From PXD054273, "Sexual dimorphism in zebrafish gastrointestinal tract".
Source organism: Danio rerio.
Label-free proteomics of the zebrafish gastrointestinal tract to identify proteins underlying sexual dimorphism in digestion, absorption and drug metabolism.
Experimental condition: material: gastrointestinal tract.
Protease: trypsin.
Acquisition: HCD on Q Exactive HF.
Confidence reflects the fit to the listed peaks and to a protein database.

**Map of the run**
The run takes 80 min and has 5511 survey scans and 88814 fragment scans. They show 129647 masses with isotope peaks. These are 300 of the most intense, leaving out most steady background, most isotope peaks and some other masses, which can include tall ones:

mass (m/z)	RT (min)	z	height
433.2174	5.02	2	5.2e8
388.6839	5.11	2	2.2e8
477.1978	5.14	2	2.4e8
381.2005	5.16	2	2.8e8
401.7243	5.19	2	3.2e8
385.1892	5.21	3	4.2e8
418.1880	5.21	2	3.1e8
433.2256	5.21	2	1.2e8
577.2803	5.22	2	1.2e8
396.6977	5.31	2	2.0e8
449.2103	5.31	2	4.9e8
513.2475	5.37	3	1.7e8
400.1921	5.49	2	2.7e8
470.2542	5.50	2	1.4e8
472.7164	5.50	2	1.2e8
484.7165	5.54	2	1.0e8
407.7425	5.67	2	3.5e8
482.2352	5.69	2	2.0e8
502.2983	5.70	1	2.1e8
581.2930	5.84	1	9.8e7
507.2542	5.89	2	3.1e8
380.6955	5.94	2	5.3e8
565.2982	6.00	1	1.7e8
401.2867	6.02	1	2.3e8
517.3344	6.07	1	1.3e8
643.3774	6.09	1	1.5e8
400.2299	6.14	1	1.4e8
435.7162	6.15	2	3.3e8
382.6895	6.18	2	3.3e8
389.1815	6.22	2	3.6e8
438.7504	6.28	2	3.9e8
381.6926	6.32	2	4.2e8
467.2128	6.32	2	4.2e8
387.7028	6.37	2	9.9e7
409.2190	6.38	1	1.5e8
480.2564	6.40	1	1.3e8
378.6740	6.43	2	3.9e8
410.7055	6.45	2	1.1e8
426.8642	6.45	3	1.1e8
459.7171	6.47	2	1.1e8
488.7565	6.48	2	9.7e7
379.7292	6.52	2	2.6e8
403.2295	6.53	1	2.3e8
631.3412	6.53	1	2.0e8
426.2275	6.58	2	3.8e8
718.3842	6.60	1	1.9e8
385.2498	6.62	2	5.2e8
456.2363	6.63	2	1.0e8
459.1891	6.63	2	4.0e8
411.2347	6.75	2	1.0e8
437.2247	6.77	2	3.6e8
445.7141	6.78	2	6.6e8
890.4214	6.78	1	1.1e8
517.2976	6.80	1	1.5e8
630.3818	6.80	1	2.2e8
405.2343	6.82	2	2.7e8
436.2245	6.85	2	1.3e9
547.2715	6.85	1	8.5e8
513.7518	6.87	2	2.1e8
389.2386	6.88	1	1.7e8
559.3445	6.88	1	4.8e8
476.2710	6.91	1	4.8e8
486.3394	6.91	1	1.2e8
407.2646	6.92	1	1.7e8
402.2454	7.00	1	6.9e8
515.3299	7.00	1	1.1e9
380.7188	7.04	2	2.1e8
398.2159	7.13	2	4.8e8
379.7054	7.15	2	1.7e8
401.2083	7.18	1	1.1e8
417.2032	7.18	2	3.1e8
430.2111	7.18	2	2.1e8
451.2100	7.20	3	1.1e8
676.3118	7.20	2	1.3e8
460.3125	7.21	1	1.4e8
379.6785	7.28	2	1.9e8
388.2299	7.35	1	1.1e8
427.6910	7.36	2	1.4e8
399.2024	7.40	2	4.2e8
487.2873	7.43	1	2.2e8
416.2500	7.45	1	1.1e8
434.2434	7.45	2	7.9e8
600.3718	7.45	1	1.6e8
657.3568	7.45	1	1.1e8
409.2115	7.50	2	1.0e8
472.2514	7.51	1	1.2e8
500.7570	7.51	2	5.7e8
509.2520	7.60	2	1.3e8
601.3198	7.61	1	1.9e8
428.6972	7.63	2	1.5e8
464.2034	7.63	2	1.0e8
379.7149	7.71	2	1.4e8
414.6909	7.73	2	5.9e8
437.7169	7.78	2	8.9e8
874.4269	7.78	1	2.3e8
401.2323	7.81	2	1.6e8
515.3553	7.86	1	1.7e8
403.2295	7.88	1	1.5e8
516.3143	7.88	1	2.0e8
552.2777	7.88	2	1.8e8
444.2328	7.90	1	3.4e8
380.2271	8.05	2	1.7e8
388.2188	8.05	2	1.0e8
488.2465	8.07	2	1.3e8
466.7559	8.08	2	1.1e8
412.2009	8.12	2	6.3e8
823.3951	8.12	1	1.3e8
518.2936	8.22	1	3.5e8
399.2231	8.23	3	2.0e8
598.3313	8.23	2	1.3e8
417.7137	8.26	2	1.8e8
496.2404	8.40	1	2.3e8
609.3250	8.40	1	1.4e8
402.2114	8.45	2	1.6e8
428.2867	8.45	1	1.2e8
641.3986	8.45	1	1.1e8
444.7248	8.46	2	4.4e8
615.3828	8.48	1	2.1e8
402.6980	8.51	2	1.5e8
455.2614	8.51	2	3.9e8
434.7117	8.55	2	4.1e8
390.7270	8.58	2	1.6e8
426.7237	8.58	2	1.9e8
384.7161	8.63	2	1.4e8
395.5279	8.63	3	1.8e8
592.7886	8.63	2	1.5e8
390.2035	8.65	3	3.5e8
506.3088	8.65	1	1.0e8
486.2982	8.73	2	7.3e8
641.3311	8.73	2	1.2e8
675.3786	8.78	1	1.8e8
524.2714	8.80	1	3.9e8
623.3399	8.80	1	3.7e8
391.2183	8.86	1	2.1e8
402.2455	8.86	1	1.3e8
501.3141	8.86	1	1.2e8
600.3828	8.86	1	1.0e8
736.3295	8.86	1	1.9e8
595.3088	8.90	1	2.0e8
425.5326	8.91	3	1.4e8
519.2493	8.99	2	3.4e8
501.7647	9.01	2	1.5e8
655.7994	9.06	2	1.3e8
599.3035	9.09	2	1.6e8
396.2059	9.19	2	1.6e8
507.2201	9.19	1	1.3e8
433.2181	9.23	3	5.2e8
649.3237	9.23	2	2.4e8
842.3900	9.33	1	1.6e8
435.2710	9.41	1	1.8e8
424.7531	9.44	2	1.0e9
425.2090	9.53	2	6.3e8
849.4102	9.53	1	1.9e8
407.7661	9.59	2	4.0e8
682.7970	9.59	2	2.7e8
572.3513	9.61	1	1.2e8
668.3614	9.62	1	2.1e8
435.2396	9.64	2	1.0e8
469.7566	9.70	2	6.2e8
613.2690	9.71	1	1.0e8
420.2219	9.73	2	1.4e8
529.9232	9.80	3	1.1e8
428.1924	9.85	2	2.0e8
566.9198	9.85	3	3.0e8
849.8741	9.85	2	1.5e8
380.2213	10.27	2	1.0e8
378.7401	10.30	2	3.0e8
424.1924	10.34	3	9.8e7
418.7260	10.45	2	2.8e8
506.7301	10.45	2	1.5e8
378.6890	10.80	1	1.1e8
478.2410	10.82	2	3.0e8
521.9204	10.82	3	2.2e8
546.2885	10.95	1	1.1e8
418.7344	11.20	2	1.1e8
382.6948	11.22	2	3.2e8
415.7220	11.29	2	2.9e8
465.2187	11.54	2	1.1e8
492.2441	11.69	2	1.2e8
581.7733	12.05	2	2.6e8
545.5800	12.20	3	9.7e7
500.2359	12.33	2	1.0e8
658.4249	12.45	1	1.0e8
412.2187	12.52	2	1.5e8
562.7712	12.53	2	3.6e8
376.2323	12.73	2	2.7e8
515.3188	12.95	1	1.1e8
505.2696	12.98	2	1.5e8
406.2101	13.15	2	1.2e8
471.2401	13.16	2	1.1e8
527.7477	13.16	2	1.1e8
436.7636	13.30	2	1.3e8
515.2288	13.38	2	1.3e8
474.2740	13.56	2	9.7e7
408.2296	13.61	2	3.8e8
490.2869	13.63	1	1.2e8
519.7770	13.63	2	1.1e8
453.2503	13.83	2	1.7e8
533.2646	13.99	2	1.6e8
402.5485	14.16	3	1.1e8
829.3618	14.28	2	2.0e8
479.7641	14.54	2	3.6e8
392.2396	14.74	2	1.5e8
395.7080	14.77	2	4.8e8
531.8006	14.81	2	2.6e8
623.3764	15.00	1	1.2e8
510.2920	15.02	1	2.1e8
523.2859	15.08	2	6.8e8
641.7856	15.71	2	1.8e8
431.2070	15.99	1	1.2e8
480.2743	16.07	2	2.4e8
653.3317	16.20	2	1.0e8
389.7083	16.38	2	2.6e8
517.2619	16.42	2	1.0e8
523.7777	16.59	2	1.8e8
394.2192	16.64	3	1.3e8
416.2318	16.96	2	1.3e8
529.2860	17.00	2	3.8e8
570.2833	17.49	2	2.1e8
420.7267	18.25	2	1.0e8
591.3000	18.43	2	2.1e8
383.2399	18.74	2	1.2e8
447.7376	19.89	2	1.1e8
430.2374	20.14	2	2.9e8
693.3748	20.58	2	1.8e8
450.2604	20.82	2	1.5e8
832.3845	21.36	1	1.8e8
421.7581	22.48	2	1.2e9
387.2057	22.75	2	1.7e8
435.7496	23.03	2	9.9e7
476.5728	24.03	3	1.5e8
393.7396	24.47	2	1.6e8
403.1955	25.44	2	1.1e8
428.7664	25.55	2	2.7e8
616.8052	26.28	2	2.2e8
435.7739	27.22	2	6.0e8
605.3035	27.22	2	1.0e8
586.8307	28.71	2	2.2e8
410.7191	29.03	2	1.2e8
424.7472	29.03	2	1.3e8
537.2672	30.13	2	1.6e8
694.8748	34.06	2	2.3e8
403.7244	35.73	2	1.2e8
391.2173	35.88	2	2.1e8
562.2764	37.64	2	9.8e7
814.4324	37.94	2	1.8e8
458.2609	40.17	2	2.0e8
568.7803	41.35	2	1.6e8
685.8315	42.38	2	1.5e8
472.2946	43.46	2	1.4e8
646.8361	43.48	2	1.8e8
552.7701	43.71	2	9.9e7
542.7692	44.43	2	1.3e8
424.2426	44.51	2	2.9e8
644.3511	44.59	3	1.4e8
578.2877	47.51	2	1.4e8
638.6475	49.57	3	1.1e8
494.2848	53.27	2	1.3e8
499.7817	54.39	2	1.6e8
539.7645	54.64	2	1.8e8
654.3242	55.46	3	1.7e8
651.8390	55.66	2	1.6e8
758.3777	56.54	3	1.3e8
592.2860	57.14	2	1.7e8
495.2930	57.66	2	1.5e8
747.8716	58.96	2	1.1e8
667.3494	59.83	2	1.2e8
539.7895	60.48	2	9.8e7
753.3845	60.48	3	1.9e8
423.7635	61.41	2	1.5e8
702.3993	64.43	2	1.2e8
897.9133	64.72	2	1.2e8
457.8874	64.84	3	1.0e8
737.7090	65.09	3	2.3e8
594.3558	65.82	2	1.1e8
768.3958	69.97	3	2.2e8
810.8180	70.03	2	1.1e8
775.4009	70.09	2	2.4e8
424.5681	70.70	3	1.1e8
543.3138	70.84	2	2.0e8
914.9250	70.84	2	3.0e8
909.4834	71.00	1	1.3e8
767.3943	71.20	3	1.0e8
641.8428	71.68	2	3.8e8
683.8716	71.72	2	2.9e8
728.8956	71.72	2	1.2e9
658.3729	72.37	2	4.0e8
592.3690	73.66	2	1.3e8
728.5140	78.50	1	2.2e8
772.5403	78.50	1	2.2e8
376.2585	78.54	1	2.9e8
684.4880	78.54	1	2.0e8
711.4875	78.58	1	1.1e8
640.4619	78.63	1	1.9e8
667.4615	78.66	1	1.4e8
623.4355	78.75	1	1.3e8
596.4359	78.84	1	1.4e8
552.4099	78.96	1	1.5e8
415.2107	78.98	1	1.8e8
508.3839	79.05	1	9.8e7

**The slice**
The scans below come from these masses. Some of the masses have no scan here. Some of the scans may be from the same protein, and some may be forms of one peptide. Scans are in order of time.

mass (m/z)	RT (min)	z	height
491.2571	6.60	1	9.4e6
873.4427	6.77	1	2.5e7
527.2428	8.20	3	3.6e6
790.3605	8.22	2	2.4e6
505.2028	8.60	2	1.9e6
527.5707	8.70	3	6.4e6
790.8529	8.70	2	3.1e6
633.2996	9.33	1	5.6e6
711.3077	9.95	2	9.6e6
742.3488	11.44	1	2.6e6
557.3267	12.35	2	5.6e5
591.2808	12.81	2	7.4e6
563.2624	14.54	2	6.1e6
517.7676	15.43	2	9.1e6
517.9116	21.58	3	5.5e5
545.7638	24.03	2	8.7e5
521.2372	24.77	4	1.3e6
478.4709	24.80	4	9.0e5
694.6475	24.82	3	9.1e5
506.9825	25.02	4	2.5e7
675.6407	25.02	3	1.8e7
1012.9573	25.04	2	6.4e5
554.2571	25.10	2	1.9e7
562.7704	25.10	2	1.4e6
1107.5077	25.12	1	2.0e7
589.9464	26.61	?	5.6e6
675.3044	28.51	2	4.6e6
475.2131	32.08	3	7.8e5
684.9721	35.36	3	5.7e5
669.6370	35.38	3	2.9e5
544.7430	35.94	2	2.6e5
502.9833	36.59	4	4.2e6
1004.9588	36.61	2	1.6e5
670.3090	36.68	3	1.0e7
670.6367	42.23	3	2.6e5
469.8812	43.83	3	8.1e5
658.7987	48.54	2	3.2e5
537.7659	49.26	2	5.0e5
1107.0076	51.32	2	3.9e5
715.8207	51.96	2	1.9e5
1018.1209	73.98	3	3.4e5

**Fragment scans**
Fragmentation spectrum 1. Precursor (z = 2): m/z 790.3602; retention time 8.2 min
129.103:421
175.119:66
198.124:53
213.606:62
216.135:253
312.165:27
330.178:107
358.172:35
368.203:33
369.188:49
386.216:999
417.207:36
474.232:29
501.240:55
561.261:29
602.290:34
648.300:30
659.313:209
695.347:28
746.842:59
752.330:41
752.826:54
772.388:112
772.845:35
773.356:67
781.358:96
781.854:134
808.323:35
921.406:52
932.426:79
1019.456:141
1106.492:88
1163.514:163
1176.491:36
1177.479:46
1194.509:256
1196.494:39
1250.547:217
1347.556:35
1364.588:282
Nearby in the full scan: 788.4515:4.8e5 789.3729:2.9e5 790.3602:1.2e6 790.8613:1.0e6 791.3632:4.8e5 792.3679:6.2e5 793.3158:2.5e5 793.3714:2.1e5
Call: SKNSGSSC(+57.02)IGTDPNR (confidence 0.99)
Source protein: Carboxypeptidase B (cpb1, F1QJN9)
Assigned peaks:
mz,ion
175.12,y1
198.12,b2-H2O
216.14,b2
312.17,b3-H2O
330.18,b3
368.20,y3-H2O
369.19,y3-NH3
386.22,y3
417.21,b4
474.23,b5
501.24,y4
561.26,b6
602.29,y5
648.30,b7
659.31,y6
746.84,y14++
772.39,y7
781.36,parent-H2O++
781.85,parent-NH3++
808.32,b8
921.41,b9
932.43,y8
1019.46,y9
1106.49,y10
1163.51,y11
1176.49,b12-H2O
1177.48,b12-NH3
1194.51,b12
1250.55,y12
1347.56,y13-NH3
1364.59,y13

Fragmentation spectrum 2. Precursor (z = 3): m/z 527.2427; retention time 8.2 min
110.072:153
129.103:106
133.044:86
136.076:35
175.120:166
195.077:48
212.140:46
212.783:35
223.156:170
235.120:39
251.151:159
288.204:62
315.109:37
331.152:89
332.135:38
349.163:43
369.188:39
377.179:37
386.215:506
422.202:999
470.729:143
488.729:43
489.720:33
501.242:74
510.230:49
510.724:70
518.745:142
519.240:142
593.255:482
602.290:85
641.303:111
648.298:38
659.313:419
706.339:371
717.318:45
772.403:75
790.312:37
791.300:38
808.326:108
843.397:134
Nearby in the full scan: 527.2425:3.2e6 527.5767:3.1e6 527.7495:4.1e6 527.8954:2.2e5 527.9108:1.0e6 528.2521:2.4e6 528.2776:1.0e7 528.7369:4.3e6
Same neutral mass as scan 1, at another charge and at about the same time. Shared peaks include that scan's b7, b8, y1, y3, y4, y5, y6 and y7.
Call: SKNSGSSC(+57.02)IGTDPNR (confidence 0.99)
Source protein: Carboxypeptidase B (cpb1, F1QJN9)
Assigned peaks:
mz,ion
133.04,imm(C(cam))
175.12,y1
369.19,y3-NH3
386.22,y3
489.72,b10++
501.24,y4
510.23,y9++
602.29,y5
641.30,y6-H2O
648.30,b7
659.31,y6
772.40,y7
790.31,b8-H2O
791.30,b8-NH3
808.33,b8

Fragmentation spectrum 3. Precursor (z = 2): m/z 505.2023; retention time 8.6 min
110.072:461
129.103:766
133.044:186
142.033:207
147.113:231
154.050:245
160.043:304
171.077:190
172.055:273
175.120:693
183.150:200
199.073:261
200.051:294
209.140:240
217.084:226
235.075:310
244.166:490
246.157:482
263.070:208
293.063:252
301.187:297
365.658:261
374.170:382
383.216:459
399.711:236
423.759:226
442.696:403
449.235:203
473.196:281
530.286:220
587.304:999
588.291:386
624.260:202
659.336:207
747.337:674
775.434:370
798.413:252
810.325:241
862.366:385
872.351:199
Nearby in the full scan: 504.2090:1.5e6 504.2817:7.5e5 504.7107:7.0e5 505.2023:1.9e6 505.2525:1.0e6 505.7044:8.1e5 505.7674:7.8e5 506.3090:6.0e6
Call: M(+15.99)DC(+57.02)GFHAR (confidence 0.99)
Source protein: Carboxypeptidase B (cpb1, F1QJN9)
Assigned peaks:
mz,ion
110.07,imm(H)
133.04,imm(C(cam))
175.12,y1
199.07,b2-CH4SO
235.08,a2
246.16,y2
263.07,b2
365.66,y6-NH3++
374.17,y6++
383.22,y3
530.29,y4
587.30,y5
747.34,y6
862.37,y7

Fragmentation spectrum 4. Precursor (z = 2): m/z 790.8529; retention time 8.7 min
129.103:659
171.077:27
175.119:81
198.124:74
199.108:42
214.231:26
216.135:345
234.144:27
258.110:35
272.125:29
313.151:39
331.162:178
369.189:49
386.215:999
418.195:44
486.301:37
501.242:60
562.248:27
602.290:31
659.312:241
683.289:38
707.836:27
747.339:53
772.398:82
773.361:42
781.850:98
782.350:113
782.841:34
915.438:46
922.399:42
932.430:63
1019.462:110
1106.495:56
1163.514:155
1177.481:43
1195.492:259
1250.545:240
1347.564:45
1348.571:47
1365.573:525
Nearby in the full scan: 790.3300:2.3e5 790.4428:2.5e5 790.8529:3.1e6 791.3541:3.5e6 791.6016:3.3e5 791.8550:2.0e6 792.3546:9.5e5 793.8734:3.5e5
Compared with scan 2, this peptide measures about 0.98 Da heavier. The peaks in common include scan 2's y1, y3, y4, y5, y6 and y7.
Call: SKN(+0.98)SGSSC(+57.02)IGTDPNR (confidence 0.99)
Source protein: Carboxypeptidase B (cpb1, F1QJN9)
Assigned peaks:
mz,ion
175.12,y1
198.12,b2-H2O
199.11,b2-NH3
216.14,b2
313.15,b3-H2O
331.16,b3
369.19,y3-NH3
386.22,y3
418.20,b4
501.24,y4
562.25,b6
602.29,y5
659.31,y6
683.29,y13++
747.34,y14++
772.40,y7
781.85,parent-H2O++
782.35,parent-H2O++ iso1
922.40,b9
932.43,y8
1019.46,y9
1106.50,y10
1163.51,y11
1177.48,b12-H2O
1195.49,b12
1250.55,y12
1347.56,y13-H2O
1348.57,y13-H2O iso1
1365.57,y13

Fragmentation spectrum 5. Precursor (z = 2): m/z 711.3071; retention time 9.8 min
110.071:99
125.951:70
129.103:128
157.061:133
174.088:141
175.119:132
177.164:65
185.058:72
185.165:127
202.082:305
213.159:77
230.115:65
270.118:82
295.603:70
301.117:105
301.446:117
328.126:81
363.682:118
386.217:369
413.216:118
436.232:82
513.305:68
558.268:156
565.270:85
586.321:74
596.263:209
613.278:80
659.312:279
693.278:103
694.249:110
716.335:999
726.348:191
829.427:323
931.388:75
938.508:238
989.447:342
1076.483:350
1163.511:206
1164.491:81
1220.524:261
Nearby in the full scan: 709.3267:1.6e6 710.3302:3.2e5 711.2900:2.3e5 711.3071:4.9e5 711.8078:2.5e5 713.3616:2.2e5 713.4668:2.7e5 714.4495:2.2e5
Call: NSGSSC(+57.02)IGTD(+57.02)PNR (confidence 0.90)
Source protein: Carboxypeptidase B (cpb1, F1QJN9)
Assigned peaks:
mz,ion
174.09,a2
175.12,y1
185.06,b2-NH3
202.08,b2
328.13,b4-H2O
386.22,y3
558.27,y4
659.31,y5
716.34,y6
829.43,y7
989.45,y8
1076.48,y9
1163.51,y10
1220.52,y11

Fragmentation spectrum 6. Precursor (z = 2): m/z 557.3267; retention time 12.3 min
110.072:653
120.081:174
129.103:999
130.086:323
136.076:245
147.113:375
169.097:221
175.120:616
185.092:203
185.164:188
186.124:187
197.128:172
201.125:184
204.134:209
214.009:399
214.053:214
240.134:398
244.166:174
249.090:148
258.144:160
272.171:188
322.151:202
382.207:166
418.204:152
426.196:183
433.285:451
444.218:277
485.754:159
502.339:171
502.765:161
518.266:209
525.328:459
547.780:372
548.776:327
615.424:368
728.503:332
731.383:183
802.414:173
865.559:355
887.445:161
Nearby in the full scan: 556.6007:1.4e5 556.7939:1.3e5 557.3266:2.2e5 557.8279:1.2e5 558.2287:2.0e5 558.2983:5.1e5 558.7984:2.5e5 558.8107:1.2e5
Call: TM(+15.99)HLLK(+57.02)IGK (confidence 0.70) or none of these (confidence 0.30)
Source protein: Carboxypeptidase B (cpb1, F1QJN9), if the peptide is right
Assigned peaks:
mz,ion
110.07,imm(H)
129.10,y1-H2O
130.09,y1-NH3
147.11,y1
185.09,b2-CH4SO
186.12,y2-H2O
204.13,y2
249.09,b2
322.15,b3-CH4SO
433.29,y7++
502.34,y4
525.33,parent-CH4SO++
615.42,y5
728.50,y6
865.56,y7

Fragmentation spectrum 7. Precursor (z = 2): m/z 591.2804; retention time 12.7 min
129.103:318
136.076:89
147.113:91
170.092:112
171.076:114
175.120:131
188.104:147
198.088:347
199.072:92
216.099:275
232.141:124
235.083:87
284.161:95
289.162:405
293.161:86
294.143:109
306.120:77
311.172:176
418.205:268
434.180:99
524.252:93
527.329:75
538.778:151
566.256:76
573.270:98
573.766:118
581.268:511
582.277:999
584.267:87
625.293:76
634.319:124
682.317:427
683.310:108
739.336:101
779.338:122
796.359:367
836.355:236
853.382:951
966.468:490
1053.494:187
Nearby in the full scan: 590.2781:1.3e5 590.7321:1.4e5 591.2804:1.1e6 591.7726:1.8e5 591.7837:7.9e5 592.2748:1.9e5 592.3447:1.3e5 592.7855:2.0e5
Call: QSIGNTYE(+57.02)GR (confidence 0.70) or none of these (confidence 0.30)
Source protein: Carboxypeptidase B (cpb1, F1QJN9), if the peptide is right
Assigned peaks:
mz,ion
136.08,imm(Y)
175.12,y1
188.10,a2
198.09,b2-H2O
199.07,b2-NH3
216.10,b2
232.14,y2
311.17,b3-H2O
418.21,y3
581.27,y4
582.28,parent-H2O++
584.27,b6-NH3
682.32,y5
779.34,y6-NH3
796.36,y6
836.36,y7-NH3
853.38,y7
966.47,y8
1053.49,y9

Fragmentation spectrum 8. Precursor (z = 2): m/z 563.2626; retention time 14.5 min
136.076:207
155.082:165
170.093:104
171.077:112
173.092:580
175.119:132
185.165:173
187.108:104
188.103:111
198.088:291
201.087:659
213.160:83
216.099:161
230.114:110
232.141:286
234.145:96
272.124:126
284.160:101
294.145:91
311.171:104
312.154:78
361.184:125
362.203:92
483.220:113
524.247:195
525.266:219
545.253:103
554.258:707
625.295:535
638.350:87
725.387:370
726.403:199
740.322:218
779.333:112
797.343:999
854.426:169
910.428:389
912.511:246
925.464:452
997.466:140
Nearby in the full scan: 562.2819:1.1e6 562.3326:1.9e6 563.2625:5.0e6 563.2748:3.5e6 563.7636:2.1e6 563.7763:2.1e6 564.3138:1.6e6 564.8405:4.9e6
Call: QSIGN(+0.98)TYEGR (confidence 0.99)
Source protein: Carboxypeptidase B (cpb1, F1QJN9)
Assigned peaks:
mz,ion
136.08,imm(Y)
175.12,y1
188.10,a2
198.09,b2-H2O
216.10,b2
232.14,y2
311.17,b3-H2O
312.15,b3-NH3
361.18,y3
483.22,b5-H2O
524.25,y4
554.26,parent-H2O++
625.30,y5
740.32,y6
779.33,y7-H2O
797.34,y7
910.43,y8
997.47,y9

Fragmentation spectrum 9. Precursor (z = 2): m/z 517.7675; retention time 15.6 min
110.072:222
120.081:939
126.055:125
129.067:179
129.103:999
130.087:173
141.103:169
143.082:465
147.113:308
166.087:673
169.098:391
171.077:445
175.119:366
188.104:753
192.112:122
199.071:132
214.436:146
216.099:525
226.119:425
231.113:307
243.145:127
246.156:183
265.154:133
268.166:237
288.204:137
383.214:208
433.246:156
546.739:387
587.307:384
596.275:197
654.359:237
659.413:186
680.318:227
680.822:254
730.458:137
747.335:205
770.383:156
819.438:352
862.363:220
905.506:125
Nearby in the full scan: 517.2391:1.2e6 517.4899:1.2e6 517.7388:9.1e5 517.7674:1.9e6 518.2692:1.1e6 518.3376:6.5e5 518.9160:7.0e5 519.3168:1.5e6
Call: NTGSNKPAVF (confidence 0.70) or none of these (confidence 0.30)
Source protein: Carboxypeptidase B (cpb1, F1QJN9), if the peptide is right
Assigned peaks:
mz,ion
120.08,imm(F)
166.09,y1
188.10,a2
199.07,b2-NH3
216.10,b2
265.15,y2
268.17,internal PAV
433.25,y4
770.38,b8
819.44,y8

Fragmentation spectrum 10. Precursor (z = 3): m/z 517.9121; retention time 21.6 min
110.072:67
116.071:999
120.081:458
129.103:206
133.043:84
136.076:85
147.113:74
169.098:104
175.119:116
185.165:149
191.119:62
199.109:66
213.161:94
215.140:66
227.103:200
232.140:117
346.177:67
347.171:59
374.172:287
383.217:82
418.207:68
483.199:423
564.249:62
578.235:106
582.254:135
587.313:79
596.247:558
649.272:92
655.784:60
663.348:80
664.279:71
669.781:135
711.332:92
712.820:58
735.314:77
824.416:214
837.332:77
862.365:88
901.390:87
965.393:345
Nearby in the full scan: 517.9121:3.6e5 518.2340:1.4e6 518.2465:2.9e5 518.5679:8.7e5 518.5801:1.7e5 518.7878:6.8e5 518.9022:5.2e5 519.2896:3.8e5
Against scan 3, this peptide measures about 542.32 Da heavier. The peaks in common include scan 3's y1, y3, y6++ and y7.
Call: KPAVFM(+15.99)DC(+57.02)GFHAR (confidence 0.75) or KP(+15.99)AVFMDC(+57.02)GFHAR (confidence 0.10) or none of these (confidence 0.15)
The site of the modification is ambiguous.
Source protein: Carboxypeptidase B (cpb1, F1QJN9)
Assigned peaks for the first candidate:
mz,ion
110.07,imm(H)
120.08,imm(F)
133.04,imm(C(cam))
175.12,y1
374.17,y6++
383.22,y3
862.37,y7

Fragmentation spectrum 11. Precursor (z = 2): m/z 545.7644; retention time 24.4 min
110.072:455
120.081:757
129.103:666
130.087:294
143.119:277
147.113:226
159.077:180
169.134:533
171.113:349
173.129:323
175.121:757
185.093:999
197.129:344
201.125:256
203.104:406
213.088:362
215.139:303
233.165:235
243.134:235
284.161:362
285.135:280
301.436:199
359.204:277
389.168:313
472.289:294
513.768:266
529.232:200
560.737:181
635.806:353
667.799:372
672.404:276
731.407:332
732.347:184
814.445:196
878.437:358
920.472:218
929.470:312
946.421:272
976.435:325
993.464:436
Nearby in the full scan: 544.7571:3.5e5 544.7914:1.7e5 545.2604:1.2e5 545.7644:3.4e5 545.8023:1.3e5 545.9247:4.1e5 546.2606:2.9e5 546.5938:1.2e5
Call: PDM(+15.99)TNLLDR (confidence 0.99)
Source protein: Carboxypeptidase B (cpb1, F1QJN9)
Assigned peaks:
mz,ion
175.12,y1
185.09,a2
213.09,b2
513.77,parent-CH4SO++
731.41,y6
814.45,y7-CH4SO
878.44,y7
929.47,y8-CH4SO
976.44,y8-NH3
993.46,y8

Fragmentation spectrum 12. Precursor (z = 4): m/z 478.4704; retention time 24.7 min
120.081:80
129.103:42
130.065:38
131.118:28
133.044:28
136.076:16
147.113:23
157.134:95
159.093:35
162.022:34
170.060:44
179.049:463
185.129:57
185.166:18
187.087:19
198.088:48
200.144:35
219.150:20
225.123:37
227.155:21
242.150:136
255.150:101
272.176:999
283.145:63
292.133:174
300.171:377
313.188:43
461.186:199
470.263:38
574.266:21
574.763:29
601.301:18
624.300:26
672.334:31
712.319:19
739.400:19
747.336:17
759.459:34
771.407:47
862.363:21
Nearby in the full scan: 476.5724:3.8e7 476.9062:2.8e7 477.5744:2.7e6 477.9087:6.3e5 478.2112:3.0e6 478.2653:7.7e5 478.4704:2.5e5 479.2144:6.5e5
Call: TGSNKP(+15.99)AVFMDC(+57.02)GFHAR (confidence 0.30) or TGSNKPAVFM(+15.99)DC(+57.02)GFHAR (confidence 0.15) or none of these (confidence 0.55)
The site of the modification is ambiguous.
Source protein: Carboxypeptidase B (cpb1, F1QJN9), if the peptide is right
Assigned peaks for the first candidate:
mz,ion
120.08,imm(F)
133.04,imm(C(cam))
574.27,b11-NH3++
574.76,b11-NH3++ iso1
601.30,b6
672.33,b7
712.32,y12++
747.34,y6
771.41,b8
862.36,y7

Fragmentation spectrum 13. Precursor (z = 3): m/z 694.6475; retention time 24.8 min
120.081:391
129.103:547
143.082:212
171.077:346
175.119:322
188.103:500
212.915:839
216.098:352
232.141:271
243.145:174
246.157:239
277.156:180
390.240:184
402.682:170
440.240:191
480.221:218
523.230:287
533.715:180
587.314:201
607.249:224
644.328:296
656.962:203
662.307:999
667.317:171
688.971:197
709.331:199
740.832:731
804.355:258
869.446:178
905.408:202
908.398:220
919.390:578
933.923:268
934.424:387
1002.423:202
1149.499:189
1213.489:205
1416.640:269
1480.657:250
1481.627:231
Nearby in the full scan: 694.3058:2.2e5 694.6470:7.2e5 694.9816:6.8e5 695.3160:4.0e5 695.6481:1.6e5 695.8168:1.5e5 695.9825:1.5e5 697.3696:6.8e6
Call: NTGSNKPAVFM(+15.99)DC(+57.02)GFH(+57.02)AR (confidence 0.90)
Source protein: Carboxypeptidase B (cpb1, F1QJN9)
Assigned peaks:
mz,ion
120.08,imm(F)
175.12,y1
188.10,a2
216.10,b2
243.15,internal NK
246.16,y2
402.68,y6++
440.24,y3
533.72,y8++
587.31,y4
607.25,y9++
644.33,y5
688.97,parent-NH3+++
740.83,y12++
804.36,y6
869.45,b9
905.41,y15++
919.39,y7
933.92,y16++
934.42,y16++ iso1
1002.42,y8-CH4SO
1149.50,y9-CH4SO
1213.49,y9
1480.66,y12

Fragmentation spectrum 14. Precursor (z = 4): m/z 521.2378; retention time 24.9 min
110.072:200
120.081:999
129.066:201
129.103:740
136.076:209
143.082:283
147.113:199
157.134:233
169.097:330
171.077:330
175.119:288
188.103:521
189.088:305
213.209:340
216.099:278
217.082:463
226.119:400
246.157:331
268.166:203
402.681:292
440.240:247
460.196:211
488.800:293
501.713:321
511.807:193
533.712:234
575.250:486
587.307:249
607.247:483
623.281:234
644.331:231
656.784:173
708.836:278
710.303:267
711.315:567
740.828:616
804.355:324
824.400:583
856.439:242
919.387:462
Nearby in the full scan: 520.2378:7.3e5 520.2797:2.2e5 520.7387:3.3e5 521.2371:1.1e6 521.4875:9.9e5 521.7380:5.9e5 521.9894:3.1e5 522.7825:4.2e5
The same neutral mass as scan 13, in a different charge state and at about the same time. Shared peaks include that scan's y4, y5, y6, y6++, y7, y8++, y9++ and y12++.
Call: NTGSNKPAVFM(+15.99)DC(+57.02)GFH(+57.02)AR (confidence 0.90)
Source protein: Carboxypeptidase B (cpb1, F1QJN9)
Assigned peaks:
mz,ion
110.07,imm(H)
120.08,imm(F)
169.10,internal PA
175.12,y1
188.10,a2
216.10,b2
246.16,y2
268.17,internal PAV
402.68,y6++
440.24,y3
460.20,y7++
501.71,y8-CH4SO++
533.71,y8++
575.25,y9-CH4SO++
587.31,y4
607.25,y9++
644.33,y5
656.78,y10++
740.83,y12++
804.36,y6
919.39,y7

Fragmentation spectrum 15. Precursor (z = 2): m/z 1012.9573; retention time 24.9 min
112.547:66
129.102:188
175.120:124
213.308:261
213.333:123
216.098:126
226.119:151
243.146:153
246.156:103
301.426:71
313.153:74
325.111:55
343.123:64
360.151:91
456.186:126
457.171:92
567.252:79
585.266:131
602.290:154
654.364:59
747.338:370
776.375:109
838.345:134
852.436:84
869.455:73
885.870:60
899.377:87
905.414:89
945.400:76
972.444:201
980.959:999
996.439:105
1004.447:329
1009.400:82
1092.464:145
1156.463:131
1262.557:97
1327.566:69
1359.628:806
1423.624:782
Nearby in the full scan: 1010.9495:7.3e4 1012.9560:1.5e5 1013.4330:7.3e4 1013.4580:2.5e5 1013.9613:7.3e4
Compared with scan 13, this peptide measures about 57.02 Da lighter. The peaks in common include scan 13's b2, b9, y1 and y2. Moved by the same mass, divided by the ion's charge: scan 13's y6 to 747.34, y9 to 1156.46, y12 to 1423.62, y16++ to 905.41.
Call: NTGSNKPAVFM(+15.99)DC(+57.02)GFHAR (confidence 0.99)
Source protein: Carboxypeptidase B (cpb1, F1QJN9)
Assigned peaks:
mz,ion
175.12,y1
216.10,b2
243.15,internal NK
246.16,y2
343.12,b4-NH3
360.15,b4
456.19,b5-H2O
457.17,b5-NH3
585.27,b6-NH3
602.29,b6
747.34,y6
776.38,y13++
869.46,b9
905.41,y16++
945.40,y8-CH4SO
980.96,parent-CH4SO++
1004.45,parent-NH3++
1009.40,y8
1092.46,y9-CH4SO
1156.46,y9
1359.63,y12-CH4SO
1423.62,y12

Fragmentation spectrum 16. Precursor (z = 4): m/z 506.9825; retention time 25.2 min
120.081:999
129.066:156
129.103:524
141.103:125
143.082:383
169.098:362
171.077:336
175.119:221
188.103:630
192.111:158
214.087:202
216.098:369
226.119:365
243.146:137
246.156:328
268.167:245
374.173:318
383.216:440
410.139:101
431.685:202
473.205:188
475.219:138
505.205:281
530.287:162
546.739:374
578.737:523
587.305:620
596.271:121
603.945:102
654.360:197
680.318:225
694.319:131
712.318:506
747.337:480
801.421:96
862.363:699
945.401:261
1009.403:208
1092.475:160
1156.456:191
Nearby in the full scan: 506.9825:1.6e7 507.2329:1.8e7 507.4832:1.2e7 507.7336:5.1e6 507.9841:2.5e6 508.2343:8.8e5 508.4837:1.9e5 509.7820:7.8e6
The same neutral mass as scan 15, at another charge and at about the same time. Recurring here: scan 15's b2, y1, y2, y6 and y8.
Call: NTGSNKPAVFM(+15.99)DC(+57.02)GFHAR (confidence 0.99)
Source protein: Carboxypeptidase B (cpb1, F1QJN9)
Assigned peaks:
mz,ion
120.08,imm(F)
141.10,internal PA-CO
169.10,internal PA
175.12,y1
188.10,a2
192.11,y3++
216.10,b2
243.15,internal NK
246.16,y2
268.17,internal PAV
374.17,y6++
383.22,y3
410.14,internal FM(+15.99)D
431.69,y7++
473.21,y8-CH4SO++
475.22,y12+++
505.21,y8++
530.29,y4
546.74,y9-CH4SO++
578.74,y9++
587.31,y5
603.95,y16+++
680.32,y12-CH4SO++
712.32,y12++
747.34,y6
862.36,y7
945.40,y8-CH4SO
1009.40,y8
1092.48,y9-CH4SO

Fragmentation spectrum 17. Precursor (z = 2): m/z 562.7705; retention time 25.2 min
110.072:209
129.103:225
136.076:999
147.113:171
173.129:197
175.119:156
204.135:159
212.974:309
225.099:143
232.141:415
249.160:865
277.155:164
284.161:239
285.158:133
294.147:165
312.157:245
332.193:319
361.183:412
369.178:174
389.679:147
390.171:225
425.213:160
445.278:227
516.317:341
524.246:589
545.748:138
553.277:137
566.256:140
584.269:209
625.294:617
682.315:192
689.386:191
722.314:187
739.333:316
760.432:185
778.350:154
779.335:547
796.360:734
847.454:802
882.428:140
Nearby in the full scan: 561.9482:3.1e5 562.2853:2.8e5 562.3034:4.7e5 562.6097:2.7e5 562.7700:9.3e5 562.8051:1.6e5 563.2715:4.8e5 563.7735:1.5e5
Against scan 8, this peptide measures about 0.98 Da lighter. Recurring here: scan 8's y1, y2, y3, y4 and y5. Shifted by that mass: that scan's y6 to 739.33, y7 to 796.36.
Call: QSIGNTYEGR (confidence 0.99)
Source protein: Carboxypeptidase B (cpb1, F1QJN9)
Assigned peaks:
mz,ion
136.08,imm(Y)
175.12,y1
232.14,y2
285.16,internal IGN
312.16,b3-NH3
361.18,y3
369.18,b4-NH3
389.68,y7-H2O++
390.17,y7-NH3++
524.25,y4
584.27,b6-NH3
625.29,y5
722.31,y6-NH3
739.33,y6
778.35,y7-H2O
779.34,y7-NH3
796.36,y7
Probable second peptide in the scan: HSLSQEENGSVAIGAGK (3+, m/z 561.95): y1 147.11, y2 204.14, b2 225.10, y4 332.19, b4 425.21, y5 445.28, y6 516.32, b5 553.28, b6 682.32

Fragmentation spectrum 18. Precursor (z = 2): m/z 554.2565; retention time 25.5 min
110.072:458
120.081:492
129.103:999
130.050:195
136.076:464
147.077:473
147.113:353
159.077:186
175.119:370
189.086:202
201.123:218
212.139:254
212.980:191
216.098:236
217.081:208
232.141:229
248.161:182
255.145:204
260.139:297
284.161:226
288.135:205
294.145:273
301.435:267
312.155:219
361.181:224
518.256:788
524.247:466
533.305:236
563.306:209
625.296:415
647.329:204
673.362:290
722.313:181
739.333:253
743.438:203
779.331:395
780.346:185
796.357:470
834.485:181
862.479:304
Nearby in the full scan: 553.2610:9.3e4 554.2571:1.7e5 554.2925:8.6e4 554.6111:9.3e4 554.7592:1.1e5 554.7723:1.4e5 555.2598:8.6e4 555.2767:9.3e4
Against scan 17, this peptide measures about 17.03 Da lighter. Recurring here: scan 17's y1, y2, y3, y4, y5, y6 and y7.
Call: (-17.03)-QSIGNTYEGR (confidence 0.99)
Source protein: Carboxypeptidase B (cpb1, F1QJN9)
Assigned peaks:
mz,ion
136.08,imm(Y)
175.12,y1
232.14,y2
284.16,a3
294.15,b3-H2O
312.16,b3
361.18,y3
524.25,y4
625.30,y5
722.31,y6-NH3
739.33,y6
779.33,y7-NH3
796.36,y7

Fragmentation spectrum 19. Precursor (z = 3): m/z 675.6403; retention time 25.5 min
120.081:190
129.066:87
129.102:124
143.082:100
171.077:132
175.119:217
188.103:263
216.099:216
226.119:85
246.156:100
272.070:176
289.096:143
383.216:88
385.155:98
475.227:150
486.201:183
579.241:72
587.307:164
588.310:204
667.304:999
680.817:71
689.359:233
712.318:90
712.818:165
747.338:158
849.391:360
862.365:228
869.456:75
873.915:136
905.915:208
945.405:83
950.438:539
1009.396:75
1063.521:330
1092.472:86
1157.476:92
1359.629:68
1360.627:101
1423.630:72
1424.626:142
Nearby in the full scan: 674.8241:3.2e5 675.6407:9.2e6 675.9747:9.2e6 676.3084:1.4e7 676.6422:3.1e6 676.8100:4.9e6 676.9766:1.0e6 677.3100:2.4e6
Same neutral mass as scan 15, in a different charge state. The peaks in common include that scan's b2, b9, y1, y2, y6, y8 and y12.
Call: NTGSNKPAVFM(+15.99)DC(+57.02)GFHAR (confidence 0.99)
Source protein: Carboxypeptidase B (cpb1, F1QJN9)
Assigned peaks:
mz,ion
120.08,imm(F)
175.12,y1
188.10,a2
216.10,b2
246.16,y2
383.22,y3
587.31,y5
712.32,y12++
747.34,y6
862.37,y7
869.46,b9
945.41,y8-CH4SO
1009.40,y8
1092.47,y9-CH4SO
1359.63,y12-CH4SO
1360.63,y12-CH4SO iso1
1423.63,y12

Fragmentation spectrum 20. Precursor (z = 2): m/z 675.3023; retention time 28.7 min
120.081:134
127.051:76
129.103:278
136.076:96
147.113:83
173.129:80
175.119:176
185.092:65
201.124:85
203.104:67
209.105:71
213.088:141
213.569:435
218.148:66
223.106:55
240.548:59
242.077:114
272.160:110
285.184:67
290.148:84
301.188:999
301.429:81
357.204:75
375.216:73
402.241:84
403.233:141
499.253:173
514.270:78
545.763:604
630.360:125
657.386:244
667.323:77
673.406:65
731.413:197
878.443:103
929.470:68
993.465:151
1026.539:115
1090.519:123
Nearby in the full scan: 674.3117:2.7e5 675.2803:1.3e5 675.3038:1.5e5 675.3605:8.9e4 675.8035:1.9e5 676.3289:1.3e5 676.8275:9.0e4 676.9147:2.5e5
Compared with scan 11, the neutral mass is about 259.08 Da heavier. The peaks in common include that scan's y1, y6, y7 and y8.
Call: GSDPDM(+15.99)TNLLDR (confidence 0.99)
Source protein: Carboxypeptidase B (cpb1, F1QJN9)
Assigned peaks:
mz,ion
127.05,b2-H2O
175.12,y1
242.08,b3-H2O
290.15,y2
357.20,y6-H2O++
403.23,y3
545.76,y9++
630.36,y5
731.41,y6
878.44,y7
929.47,y8-CH4SO
993.47,y8
1090.52,y9

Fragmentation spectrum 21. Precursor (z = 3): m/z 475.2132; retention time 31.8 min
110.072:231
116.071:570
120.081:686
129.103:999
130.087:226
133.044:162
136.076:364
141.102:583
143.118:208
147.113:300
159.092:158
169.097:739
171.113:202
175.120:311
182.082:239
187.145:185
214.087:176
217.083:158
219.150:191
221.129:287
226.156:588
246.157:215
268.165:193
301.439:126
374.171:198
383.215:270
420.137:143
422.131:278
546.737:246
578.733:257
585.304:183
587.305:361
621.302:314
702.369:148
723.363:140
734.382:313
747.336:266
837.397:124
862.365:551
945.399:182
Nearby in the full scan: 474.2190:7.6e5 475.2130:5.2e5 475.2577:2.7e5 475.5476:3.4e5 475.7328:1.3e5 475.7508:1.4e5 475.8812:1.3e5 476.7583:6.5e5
Compared with scan 3, the neutral mass is about 414.23 Da heavier. Recurring here: that scan's y1, y2, y3, y5, y6, y6++ and y7.
Call: PAVFM(+15.99)DC(+57.02)GFHAR (confidence 0.99)
Source protein: Carboxypeptidase B (cpb1, F1QJN9)
Assigned peaks:
mz,ion
110.07,imm(H)
120.08,imm(F)
133.04,imm(C(cam))
141.10,a2
143.12,internal AV-CO
169.10,b2
171.11,internal AV
175.12,y1
246.16,y2
268.17,b3
374.17,y6++
383.22,y3
546.74,y9-CH4SO++
578.73,y9++
587.31,y5
747.34,y6
862.37,y7
945.40,y8-CH4SO

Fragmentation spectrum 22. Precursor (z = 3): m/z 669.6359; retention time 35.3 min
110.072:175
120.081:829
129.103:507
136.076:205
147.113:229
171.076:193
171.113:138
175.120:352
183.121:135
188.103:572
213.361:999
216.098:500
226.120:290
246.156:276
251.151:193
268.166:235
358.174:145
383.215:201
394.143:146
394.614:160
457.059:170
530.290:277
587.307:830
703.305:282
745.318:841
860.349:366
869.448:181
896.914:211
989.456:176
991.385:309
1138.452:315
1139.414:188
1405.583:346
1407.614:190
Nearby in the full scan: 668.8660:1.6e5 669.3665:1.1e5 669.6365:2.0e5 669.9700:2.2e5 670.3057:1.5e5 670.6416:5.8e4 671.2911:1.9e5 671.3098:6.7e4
Relative to scan 19, this peptide measures about 18.01 Da lighter. The peaks in common include scan 19's b2, b9, y1, y2, y3 and y5. Shifted by that mass, divided by the ion's charge: scan 19's y8 to 991.39, y12++ to 703.31.
Call: NTGSNKPAVFM(+15.99)D(-18.01)C(+57.02)GFHAR (confidence 0.90)
Source protein: Carboxypeptidase B (cpb1, F1QJN9)
Assigned peaks:
mz,ion
110.07,imm(H)
120.08,imm(F)
171.11,internal AV
175.12,y1
188.10,a2
216.10,b2
246.16,y2
268.17,internal PAV
383.22,y3
530.29,y4
587.31,y5
703.31,y12++
869.45,b9
991.39,y8
1138.45,y9

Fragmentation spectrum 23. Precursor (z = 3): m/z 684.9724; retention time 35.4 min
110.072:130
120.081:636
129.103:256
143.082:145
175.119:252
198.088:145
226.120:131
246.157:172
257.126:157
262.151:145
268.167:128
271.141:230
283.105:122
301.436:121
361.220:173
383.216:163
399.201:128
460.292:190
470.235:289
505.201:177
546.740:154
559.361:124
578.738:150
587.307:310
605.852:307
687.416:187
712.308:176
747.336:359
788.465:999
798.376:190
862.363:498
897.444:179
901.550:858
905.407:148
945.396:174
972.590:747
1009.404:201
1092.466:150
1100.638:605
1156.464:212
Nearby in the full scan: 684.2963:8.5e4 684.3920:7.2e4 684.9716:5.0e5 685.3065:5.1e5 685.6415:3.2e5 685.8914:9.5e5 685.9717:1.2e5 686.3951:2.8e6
Relative to scan 16, this peptide measures about 27.99 Da heavier. Shared peaks include that scan's y2, y3, y5, y6, y7, y8, y8++ and y9++.
Call: (+27.99)-NTGSNKPAVFM(+15.99)DC(+57.02)GFHAR (confidence 0.85) or none of these (confidence 0.15)
Source protein: Carboxypeptidase B (cpb1, F1QJN9)
Assigned peaks:
mz,ion
110.07,imm(H)
120.08,imm(F)
175.12,y1
246.16,y2
268.17,internal PAV
283.11,b3-H2O
383.22,y3
505.20,y8++
546.74,y9-CH4SO++
578.74,y9++
587.31,y5
747.34,y6
798.38,b8
862.36,y7
897.44,b9
905.41,y16++
945.40,y8-CH4SO
1009.40,y8
1092.47,y9-CH4SO
1156.46,y9

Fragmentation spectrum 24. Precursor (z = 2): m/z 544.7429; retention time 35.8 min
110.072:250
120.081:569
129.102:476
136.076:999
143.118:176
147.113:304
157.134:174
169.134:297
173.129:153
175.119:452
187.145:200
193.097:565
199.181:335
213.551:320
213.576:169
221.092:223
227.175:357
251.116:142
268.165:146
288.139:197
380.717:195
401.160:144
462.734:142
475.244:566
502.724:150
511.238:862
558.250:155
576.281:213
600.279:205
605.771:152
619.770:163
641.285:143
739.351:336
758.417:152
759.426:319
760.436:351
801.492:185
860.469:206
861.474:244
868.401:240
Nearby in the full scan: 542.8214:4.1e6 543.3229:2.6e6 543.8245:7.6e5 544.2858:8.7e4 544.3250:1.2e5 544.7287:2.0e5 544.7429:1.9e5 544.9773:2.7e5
Call: GYEYTWNR (confidence 0.99)
Source protein: Carboxypeptidase B (cpb1, F1QJN9)
Assigned peaks:
mz,ion
136.08,imm(Y)
175.12,y1
193.10,a2
221.09,b2
475.24,y3
576.28,y4
739.35,y5
868.40,y6

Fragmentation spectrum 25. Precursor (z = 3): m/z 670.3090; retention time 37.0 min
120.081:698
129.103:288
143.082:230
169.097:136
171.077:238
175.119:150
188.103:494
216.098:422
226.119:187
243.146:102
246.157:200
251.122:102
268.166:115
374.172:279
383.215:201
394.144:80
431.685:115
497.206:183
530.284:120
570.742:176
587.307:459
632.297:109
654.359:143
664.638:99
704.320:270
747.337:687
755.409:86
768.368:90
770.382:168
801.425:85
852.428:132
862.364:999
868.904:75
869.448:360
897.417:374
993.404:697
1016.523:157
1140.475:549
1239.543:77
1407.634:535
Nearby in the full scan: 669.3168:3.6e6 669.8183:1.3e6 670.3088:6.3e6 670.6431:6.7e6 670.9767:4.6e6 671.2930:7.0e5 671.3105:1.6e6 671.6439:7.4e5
Against scan 19, the neutral mass is about 15.99 Da lighter. Recurring here: that scan's b2, b9, y1, y2, y3, y5, y6 and y7. Shifted by that mass, divided by the ion's charge: that scan's y8 to 993.40, y12 to 1407.63, y12++ to 704.32.
Call: NTGSNKPAVFMDC(+57.02)GFHAR (confidence 0.99)
Source protein: Carboxypeptidase B (cpb1, F1QJN9)
Assigned peaks:
mz,ion
120.08,imm(F)
169.10,internal PA
175.12,y1
188.10,a2
216.10,b2
243.15,internal NK
246.16,y2
268.17,internal PAV
374.17,y6++
383.22,y3
394.14,internal FMD
431.69,y7++
497.21,y8++
530.28,y4
570.74,y9++
587.31,y5
632.30,y17+++
664.64,parent-NH3+++
704.32,y12++
747.34,y6
768.37,y13++
770.38,b8
852.43,b9-NH3
862.36,y7
868.90,y15++
869.45,b9
897.42,y16++
993.40,y8
1016.52,b10
1140.48,y9
1239.54,y10
1407.63,y12

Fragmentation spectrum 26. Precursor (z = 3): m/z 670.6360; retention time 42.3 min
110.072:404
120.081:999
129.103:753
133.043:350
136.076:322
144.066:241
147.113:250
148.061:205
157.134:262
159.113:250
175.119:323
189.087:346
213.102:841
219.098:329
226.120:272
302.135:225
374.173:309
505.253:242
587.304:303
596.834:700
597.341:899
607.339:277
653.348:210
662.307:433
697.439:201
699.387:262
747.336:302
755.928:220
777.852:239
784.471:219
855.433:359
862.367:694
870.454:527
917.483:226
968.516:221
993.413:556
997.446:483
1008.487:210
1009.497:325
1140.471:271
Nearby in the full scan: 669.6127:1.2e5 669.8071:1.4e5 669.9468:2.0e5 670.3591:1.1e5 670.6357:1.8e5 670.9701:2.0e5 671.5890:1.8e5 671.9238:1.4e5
Call: N(+0.98)TGSNKPAVFMDC(+57.02)GFHAR (confidence 0.50) or NTGSN(+0.98)KPAVFMDC(+57.02)GFHAR (confidence 0.35) or none of these (confidence 0.15)
The site of the modification is ambiguous.
Source protein: Carboxypeptidase B (cpb1, F1QJN9)
Assigned peaks for the first candidate:
mz,ion
110.07,imm(H)
120.08,imm(F)
133.04,imm(C(cam))
175.12,y1
189.09,a2
302.14,b6++
374.17,y6++
587.30,y5
747.34,y6
862.37,y7
993.41,y8
1140.47,y9

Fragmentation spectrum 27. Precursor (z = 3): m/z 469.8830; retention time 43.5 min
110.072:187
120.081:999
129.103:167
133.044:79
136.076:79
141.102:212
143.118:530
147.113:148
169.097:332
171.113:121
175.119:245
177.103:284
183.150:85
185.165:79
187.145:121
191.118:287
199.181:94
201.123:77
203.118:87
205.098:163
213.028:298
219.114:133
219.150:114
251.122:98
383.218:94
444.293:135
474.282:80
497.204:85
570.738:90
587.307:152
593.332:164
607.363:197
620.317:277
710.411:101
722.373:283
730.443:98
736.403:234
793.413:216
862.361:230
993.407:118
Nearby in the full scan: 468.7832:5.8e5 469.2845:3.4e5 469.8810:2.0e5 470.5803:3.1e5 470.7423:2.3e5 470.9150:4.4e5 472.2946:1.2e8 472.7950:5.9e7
Against scan 21, this peptide measures about 15.99 Da lighter. Shared peaks include scan 21's b2, y1, y3, y5 and y7. Shifted by that mass, divided by the ion's charge: that scan's y9++ to 570.74.
Call: PAVFMDC(+57.02)GFHAR (confidence 0.99)
Source protein: Carboxypeptidase B (cpb1, F1QJN9)
Assigned peaks:
mz,ion
110.07,imm(H)
120.08,imm(F)
133.04,imm(C(cam))
141.10,a2
169.10,b2
175.12,y1
383.22,y3
497.20,y8++
570.74,y9++
587.31,y5
862.36,y7
993.41,y8

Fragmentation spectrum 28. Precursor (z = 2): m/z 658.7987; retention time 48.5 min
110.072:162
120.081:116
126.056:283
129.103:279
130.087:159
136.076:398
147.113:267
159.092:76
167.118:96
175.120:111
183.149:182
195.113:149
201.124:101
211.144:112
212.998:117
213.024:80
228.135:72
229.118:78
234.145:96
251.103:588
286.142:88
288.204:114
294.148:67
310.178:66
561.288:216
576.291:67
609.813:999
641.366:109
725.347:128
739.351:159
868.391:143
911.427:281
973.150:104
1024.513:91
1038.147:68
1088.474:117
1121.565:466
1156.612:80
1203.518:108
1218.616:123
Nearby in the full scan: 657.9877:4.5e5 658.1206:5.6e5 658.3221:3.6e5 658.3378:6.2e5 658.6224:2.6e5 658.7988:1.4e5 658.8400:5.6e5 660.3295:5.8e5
Against scan 24, this peptide measures about 228.11 Da heavier. Recurring here: scan 24's y1, y4, y5 and y6.
Call: IDGYEYTWNR (confidence 0.99)
Source protein: Carboxypeptidase B (cpb1, F1QJN9)
Assigned peaks:
mz,ion
136.08,imm(Y)
159.09,imm(W)
175.12,y1
201.12,a2
229.12,b2
286.14,b3
576.29,y4
739.35,y5
868.39,y6
1088.47,y8
1203.52,y9

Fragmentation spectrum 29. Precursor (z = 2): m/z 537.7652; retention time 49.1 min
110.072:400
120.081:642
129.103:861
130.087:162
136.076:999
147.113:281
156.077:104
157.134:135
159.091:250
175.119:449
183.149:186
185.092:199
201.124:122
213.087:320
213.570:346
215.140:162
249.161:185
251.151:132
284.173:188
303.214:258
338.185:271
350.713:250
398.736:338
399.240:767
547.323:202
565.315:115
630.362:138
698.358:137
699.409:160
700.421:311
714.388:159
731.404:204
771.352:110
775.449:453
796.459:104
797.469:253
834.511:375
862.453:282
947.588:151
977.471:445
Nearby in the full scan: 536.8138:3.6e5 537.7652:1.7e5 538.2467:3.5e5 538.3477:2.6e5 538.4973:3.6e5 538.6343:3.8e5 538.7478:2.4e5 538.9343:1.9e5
Compared with scan 11, this peptide measures about 16.00 Da lighter. The peaks in common include that scan's b2, y1 and y6. Shifted by that mass: scan 11's y7 to 862.45, y8 to 977.47.
Call: PDMTNLLDR (confidence 0.99)
Source protein: Carboxypeptidase B (cpb1, F1QJN9)
Assigned peaks:
mz,ion
175.12,y1
185.09,a2
213.09,b2
630.36,y5
714.39,y6-NH3
731.40,y6
862.45,y7
977.47,y8

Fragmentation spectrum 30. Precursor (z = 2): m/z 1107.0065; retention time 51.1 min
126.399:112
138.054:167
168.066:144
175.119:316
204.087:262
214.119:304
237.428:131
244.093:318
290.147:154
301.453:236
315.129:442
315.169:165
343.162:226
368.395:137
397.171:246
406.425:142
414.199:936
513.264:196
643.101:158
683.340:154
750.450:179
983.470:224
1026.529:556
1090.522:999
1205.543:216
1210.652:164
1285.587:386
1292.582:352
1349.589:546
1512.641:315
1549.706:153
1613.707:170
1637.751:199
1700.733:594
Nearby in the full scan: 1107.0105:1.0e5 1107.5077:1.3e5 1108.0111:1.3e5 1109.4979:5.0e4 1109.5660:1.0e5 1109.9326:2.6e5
Compared with scan 20, the neutral mass is about 863.41 Da heavier. Recurring here: that scan's y1, y2 and y9.
Call: VNEAVSTYGSDPDM(+15.99)TNLLDR (confidence 0.95) or VNEAVSTYGSDP(+15.99)DMTNLLDR (confidence 0.05)
The site of the modification is ambiguous.
Source protein: Carboxypeptidase B (cpb1, F1QJN9)
Assigned peaks for the first candidate:
mz,ion
175.12,y1
214.12,b2
244.09,internal NE
290.15,y2
315.13,internal NEA
315.17,a3
343.16,b3
397.17,b4-NH3
414.20,b4
513.26,b5
683.34,b7-H2O
1026.53,y9-CH4SO
1090.52,y9
1205.54,y10
1292.58,y11
1349.59,y12
1512.64,y13
1549.71,y14-CH4SO
1613.71,y14
1700.73,y15

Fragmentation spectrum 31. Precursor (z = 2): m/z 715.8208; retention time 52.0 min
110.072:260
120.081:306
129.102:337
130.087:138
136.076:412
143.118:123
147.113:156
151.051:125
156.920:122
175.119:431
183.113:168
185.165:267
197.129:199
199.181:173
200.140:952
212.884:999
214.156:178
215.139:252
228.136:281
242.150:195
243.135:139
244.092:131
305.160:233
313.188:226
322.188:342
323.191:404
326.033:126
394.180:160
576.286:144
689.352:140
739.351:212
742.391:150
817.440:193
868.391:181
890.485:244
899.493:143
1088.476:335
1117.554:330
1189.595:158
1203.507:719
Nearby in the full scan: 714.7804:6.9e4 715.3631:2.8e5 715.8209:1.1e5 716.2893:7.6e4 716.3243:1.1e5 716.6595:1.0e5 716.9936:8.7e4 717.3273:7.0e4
Relative to scan 28, this peptide measures about 114.04 Da heavier. Shared peaks include that scan's y1, y4, y5, y6, y8 and y9.
Call: NIDGYEYTWNR (confidence 0.99)
Source protein: Carboxypeptidase B (cpb1, F1QJN9)
Assigned peaks:
mz,ion
136.08,imm(Y)
175.12,y1
200.14,a2
228.14,b2
576.29,y4
739.35,y5
868.39,y6
1088.48,y8
1203.51,y9

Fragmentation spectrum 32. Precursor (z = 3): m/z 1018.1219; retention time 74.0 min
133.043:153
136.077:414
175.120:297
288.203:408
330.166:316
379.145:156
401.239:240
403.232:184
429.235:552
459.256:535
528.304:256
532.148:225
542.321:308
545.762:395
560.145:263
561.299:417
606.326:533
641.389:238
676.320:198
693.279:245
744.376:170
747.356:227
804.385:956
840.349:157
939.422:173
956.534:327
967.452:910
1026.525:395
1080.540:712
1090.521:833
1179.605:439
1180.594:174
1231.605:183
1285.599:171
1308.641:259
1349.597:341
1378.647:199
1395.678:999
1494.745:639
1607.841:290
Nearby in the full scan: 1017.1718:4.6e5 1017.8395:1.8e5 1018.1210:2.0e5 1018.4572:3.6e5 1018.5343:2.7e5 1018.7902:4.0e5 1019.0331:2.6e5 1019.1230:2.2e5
Relative to scan 30, this peptide measures about 839.35 Da heavier. Shared peaks include scan 30's y1, y9 and y12.
Call: AFC(+57.02)QWFVNEAVSTYGSDPDM(+15.99)TNLLDR (confidence 0.85) or none of these (confidence 0.15)
Source protein: Carboxypeptidase B (cpb1, F1QJN9)
Assigned peaks:
mz,ion
133.04,imm(C(cam))
136.08,imm(Y)
175.12,y1
379.15,b3
403.23,y3
545.76,y9++
693.28,b5
840.35,b6
939.42,b7
1026.53,y9-CH4SO
1090.52,y9
1285.60,y12-CH4SO
1349.60,y12

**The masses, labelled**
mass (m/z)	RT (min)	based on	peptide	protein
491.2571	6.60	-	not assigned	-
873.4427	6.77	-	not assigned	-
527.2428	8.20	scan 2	SKNSGSSC(+57.02)IGTDPNR	cpb1
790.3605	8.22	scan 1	SKNSGSSC(+57.02)IGTDPNR	cpb1
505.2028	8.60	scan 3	M(+15.99)DC(+57.02)GFHAR	cpb1
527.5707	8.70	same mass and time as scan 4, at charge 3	SKN(+0.98)SGSSC(+57.02)IGTDPNR	cpb1
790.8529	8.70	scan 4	SKN(+0.98)SGSSC(+57.02)IGTDPNR	cpb1
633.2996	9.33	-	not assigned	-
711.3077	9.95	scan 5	NSGSSC(+57.02)IGTD(+57.02)PNR	cpb1
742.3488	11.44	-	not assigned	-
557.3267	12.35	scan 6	TM(+15.99)HLLK(+57.02)IGK (uncertain)	cpb1, if the peptide is right
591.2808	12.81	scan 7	QSIGNTYE(+57.02)GR (uncertain)	cpb1, if the peptide is right
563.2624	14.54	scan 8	QSIGN(+0.98)TYEGR	cpb1
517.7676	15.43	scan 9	NTGSNKPAVF (uncertain)	cpb1, if the peptide is right
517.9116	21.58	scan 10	KPAVFM(+15.99)DC(+57.02)GFHAR (site uncertain)	cpb1
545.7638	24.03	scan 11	PDM(+15.99)TNLLDR	cpb1
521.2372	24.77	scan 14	NTGSNKPAVFM(+15.99)DC(+57.02)GFH(+57.02)AR	cpb1
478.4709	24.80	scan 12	TGSNKP(+15.99)AVFMDC(+57.02)GFHAR (only a guess)	cpb1, if the peptide is right
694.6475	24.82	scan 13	NTGSNKPAVFM(+15.99)DC(+57.02)GFH(+57.02)AR	cpb1
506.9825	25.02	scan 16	NTGSNKPAVFM(+15.99)DC(+57.02)GFHAR	cpb1
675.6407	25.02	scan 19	NTGSNKPAVFM(+15.99)DC(+57.02)GFHAR	cpb1
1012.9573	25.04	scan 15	NTGSNKPAVFM(+15.99)DC(+57.02)GFHAR	cpb1
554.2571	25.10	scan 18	(-17.03)-QSIGNTYEGR	cpb1
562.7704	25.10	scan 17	QSIGNTYEGR	cpb1
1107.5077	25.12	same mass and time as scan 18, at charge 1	(-17.03)-QSIGNTYEGR	cpb1
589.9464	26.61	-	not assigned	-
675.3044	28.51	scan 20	GSDPDM(+15.99)TNLLDR	cpb1
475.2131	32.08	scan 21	PAVFM(+15.99)DC(+57.02)GFHAR	cpb1
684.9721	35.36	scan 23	(+27.99)-NTGSNKPAVFM(+15.99)DC(+57.02)GFHAR	cpb1
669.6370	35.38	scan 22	NTGSNKPAVFM(+15.99)D(-18.01)C(+57.02)GFHAR	cpb1
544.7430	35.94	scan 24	GYEYTWNR	cpb1
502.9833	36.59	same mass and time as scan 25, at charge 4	NTGSNKPAVFMDC(+57.02)GFHAR	cpb1
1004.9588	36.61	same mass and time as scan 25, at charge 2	NTGSNKPAVFMDC(+57.02)GFHAR	cpb1
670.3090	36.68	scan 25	NTGSNKPAVFMDC(+57.02)GFHAR	cpb1
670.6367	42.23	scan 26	N(+0.98)TGSNKPAVFMDC(+57.02)GFHAR (site uncertain)	cpb1
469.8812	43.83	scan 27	PAVFMDC(+57.02)GFHAR	cpb1
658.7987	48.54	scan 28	IDGYEYTWNR	cpb1
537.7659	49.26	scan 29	PDMTNLLDR	cpb1
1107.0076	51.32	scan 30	VNEAVSTYGSDPDM(+15.99)TNLLDR (site uncertain)	cpb1
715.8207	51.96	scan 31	NIDGYEYTWNR	cpb1
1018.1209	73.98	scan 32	AFC(+57.02)QWFVNEAVSTYGSDPDM(+15.99)TNLLDR	cpb1

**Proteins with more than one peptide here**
- Scans 1, 2, 3, 4, 5, 8, 10, 11, 13, 14, 15, 16, 17, 18, 19, 20, 21, 22, 23, 24, 25, 26, 27, 28, 29, 30, 31 and 32: 14 peptides of Carboxypeptidase B (cpb1, F1QJN9). These scans cover residues 141-150, 160-177, 183-208, 218-228 and 237-251 of its 416 residues. Scans 6, 7, 9 and 12 may belong here too.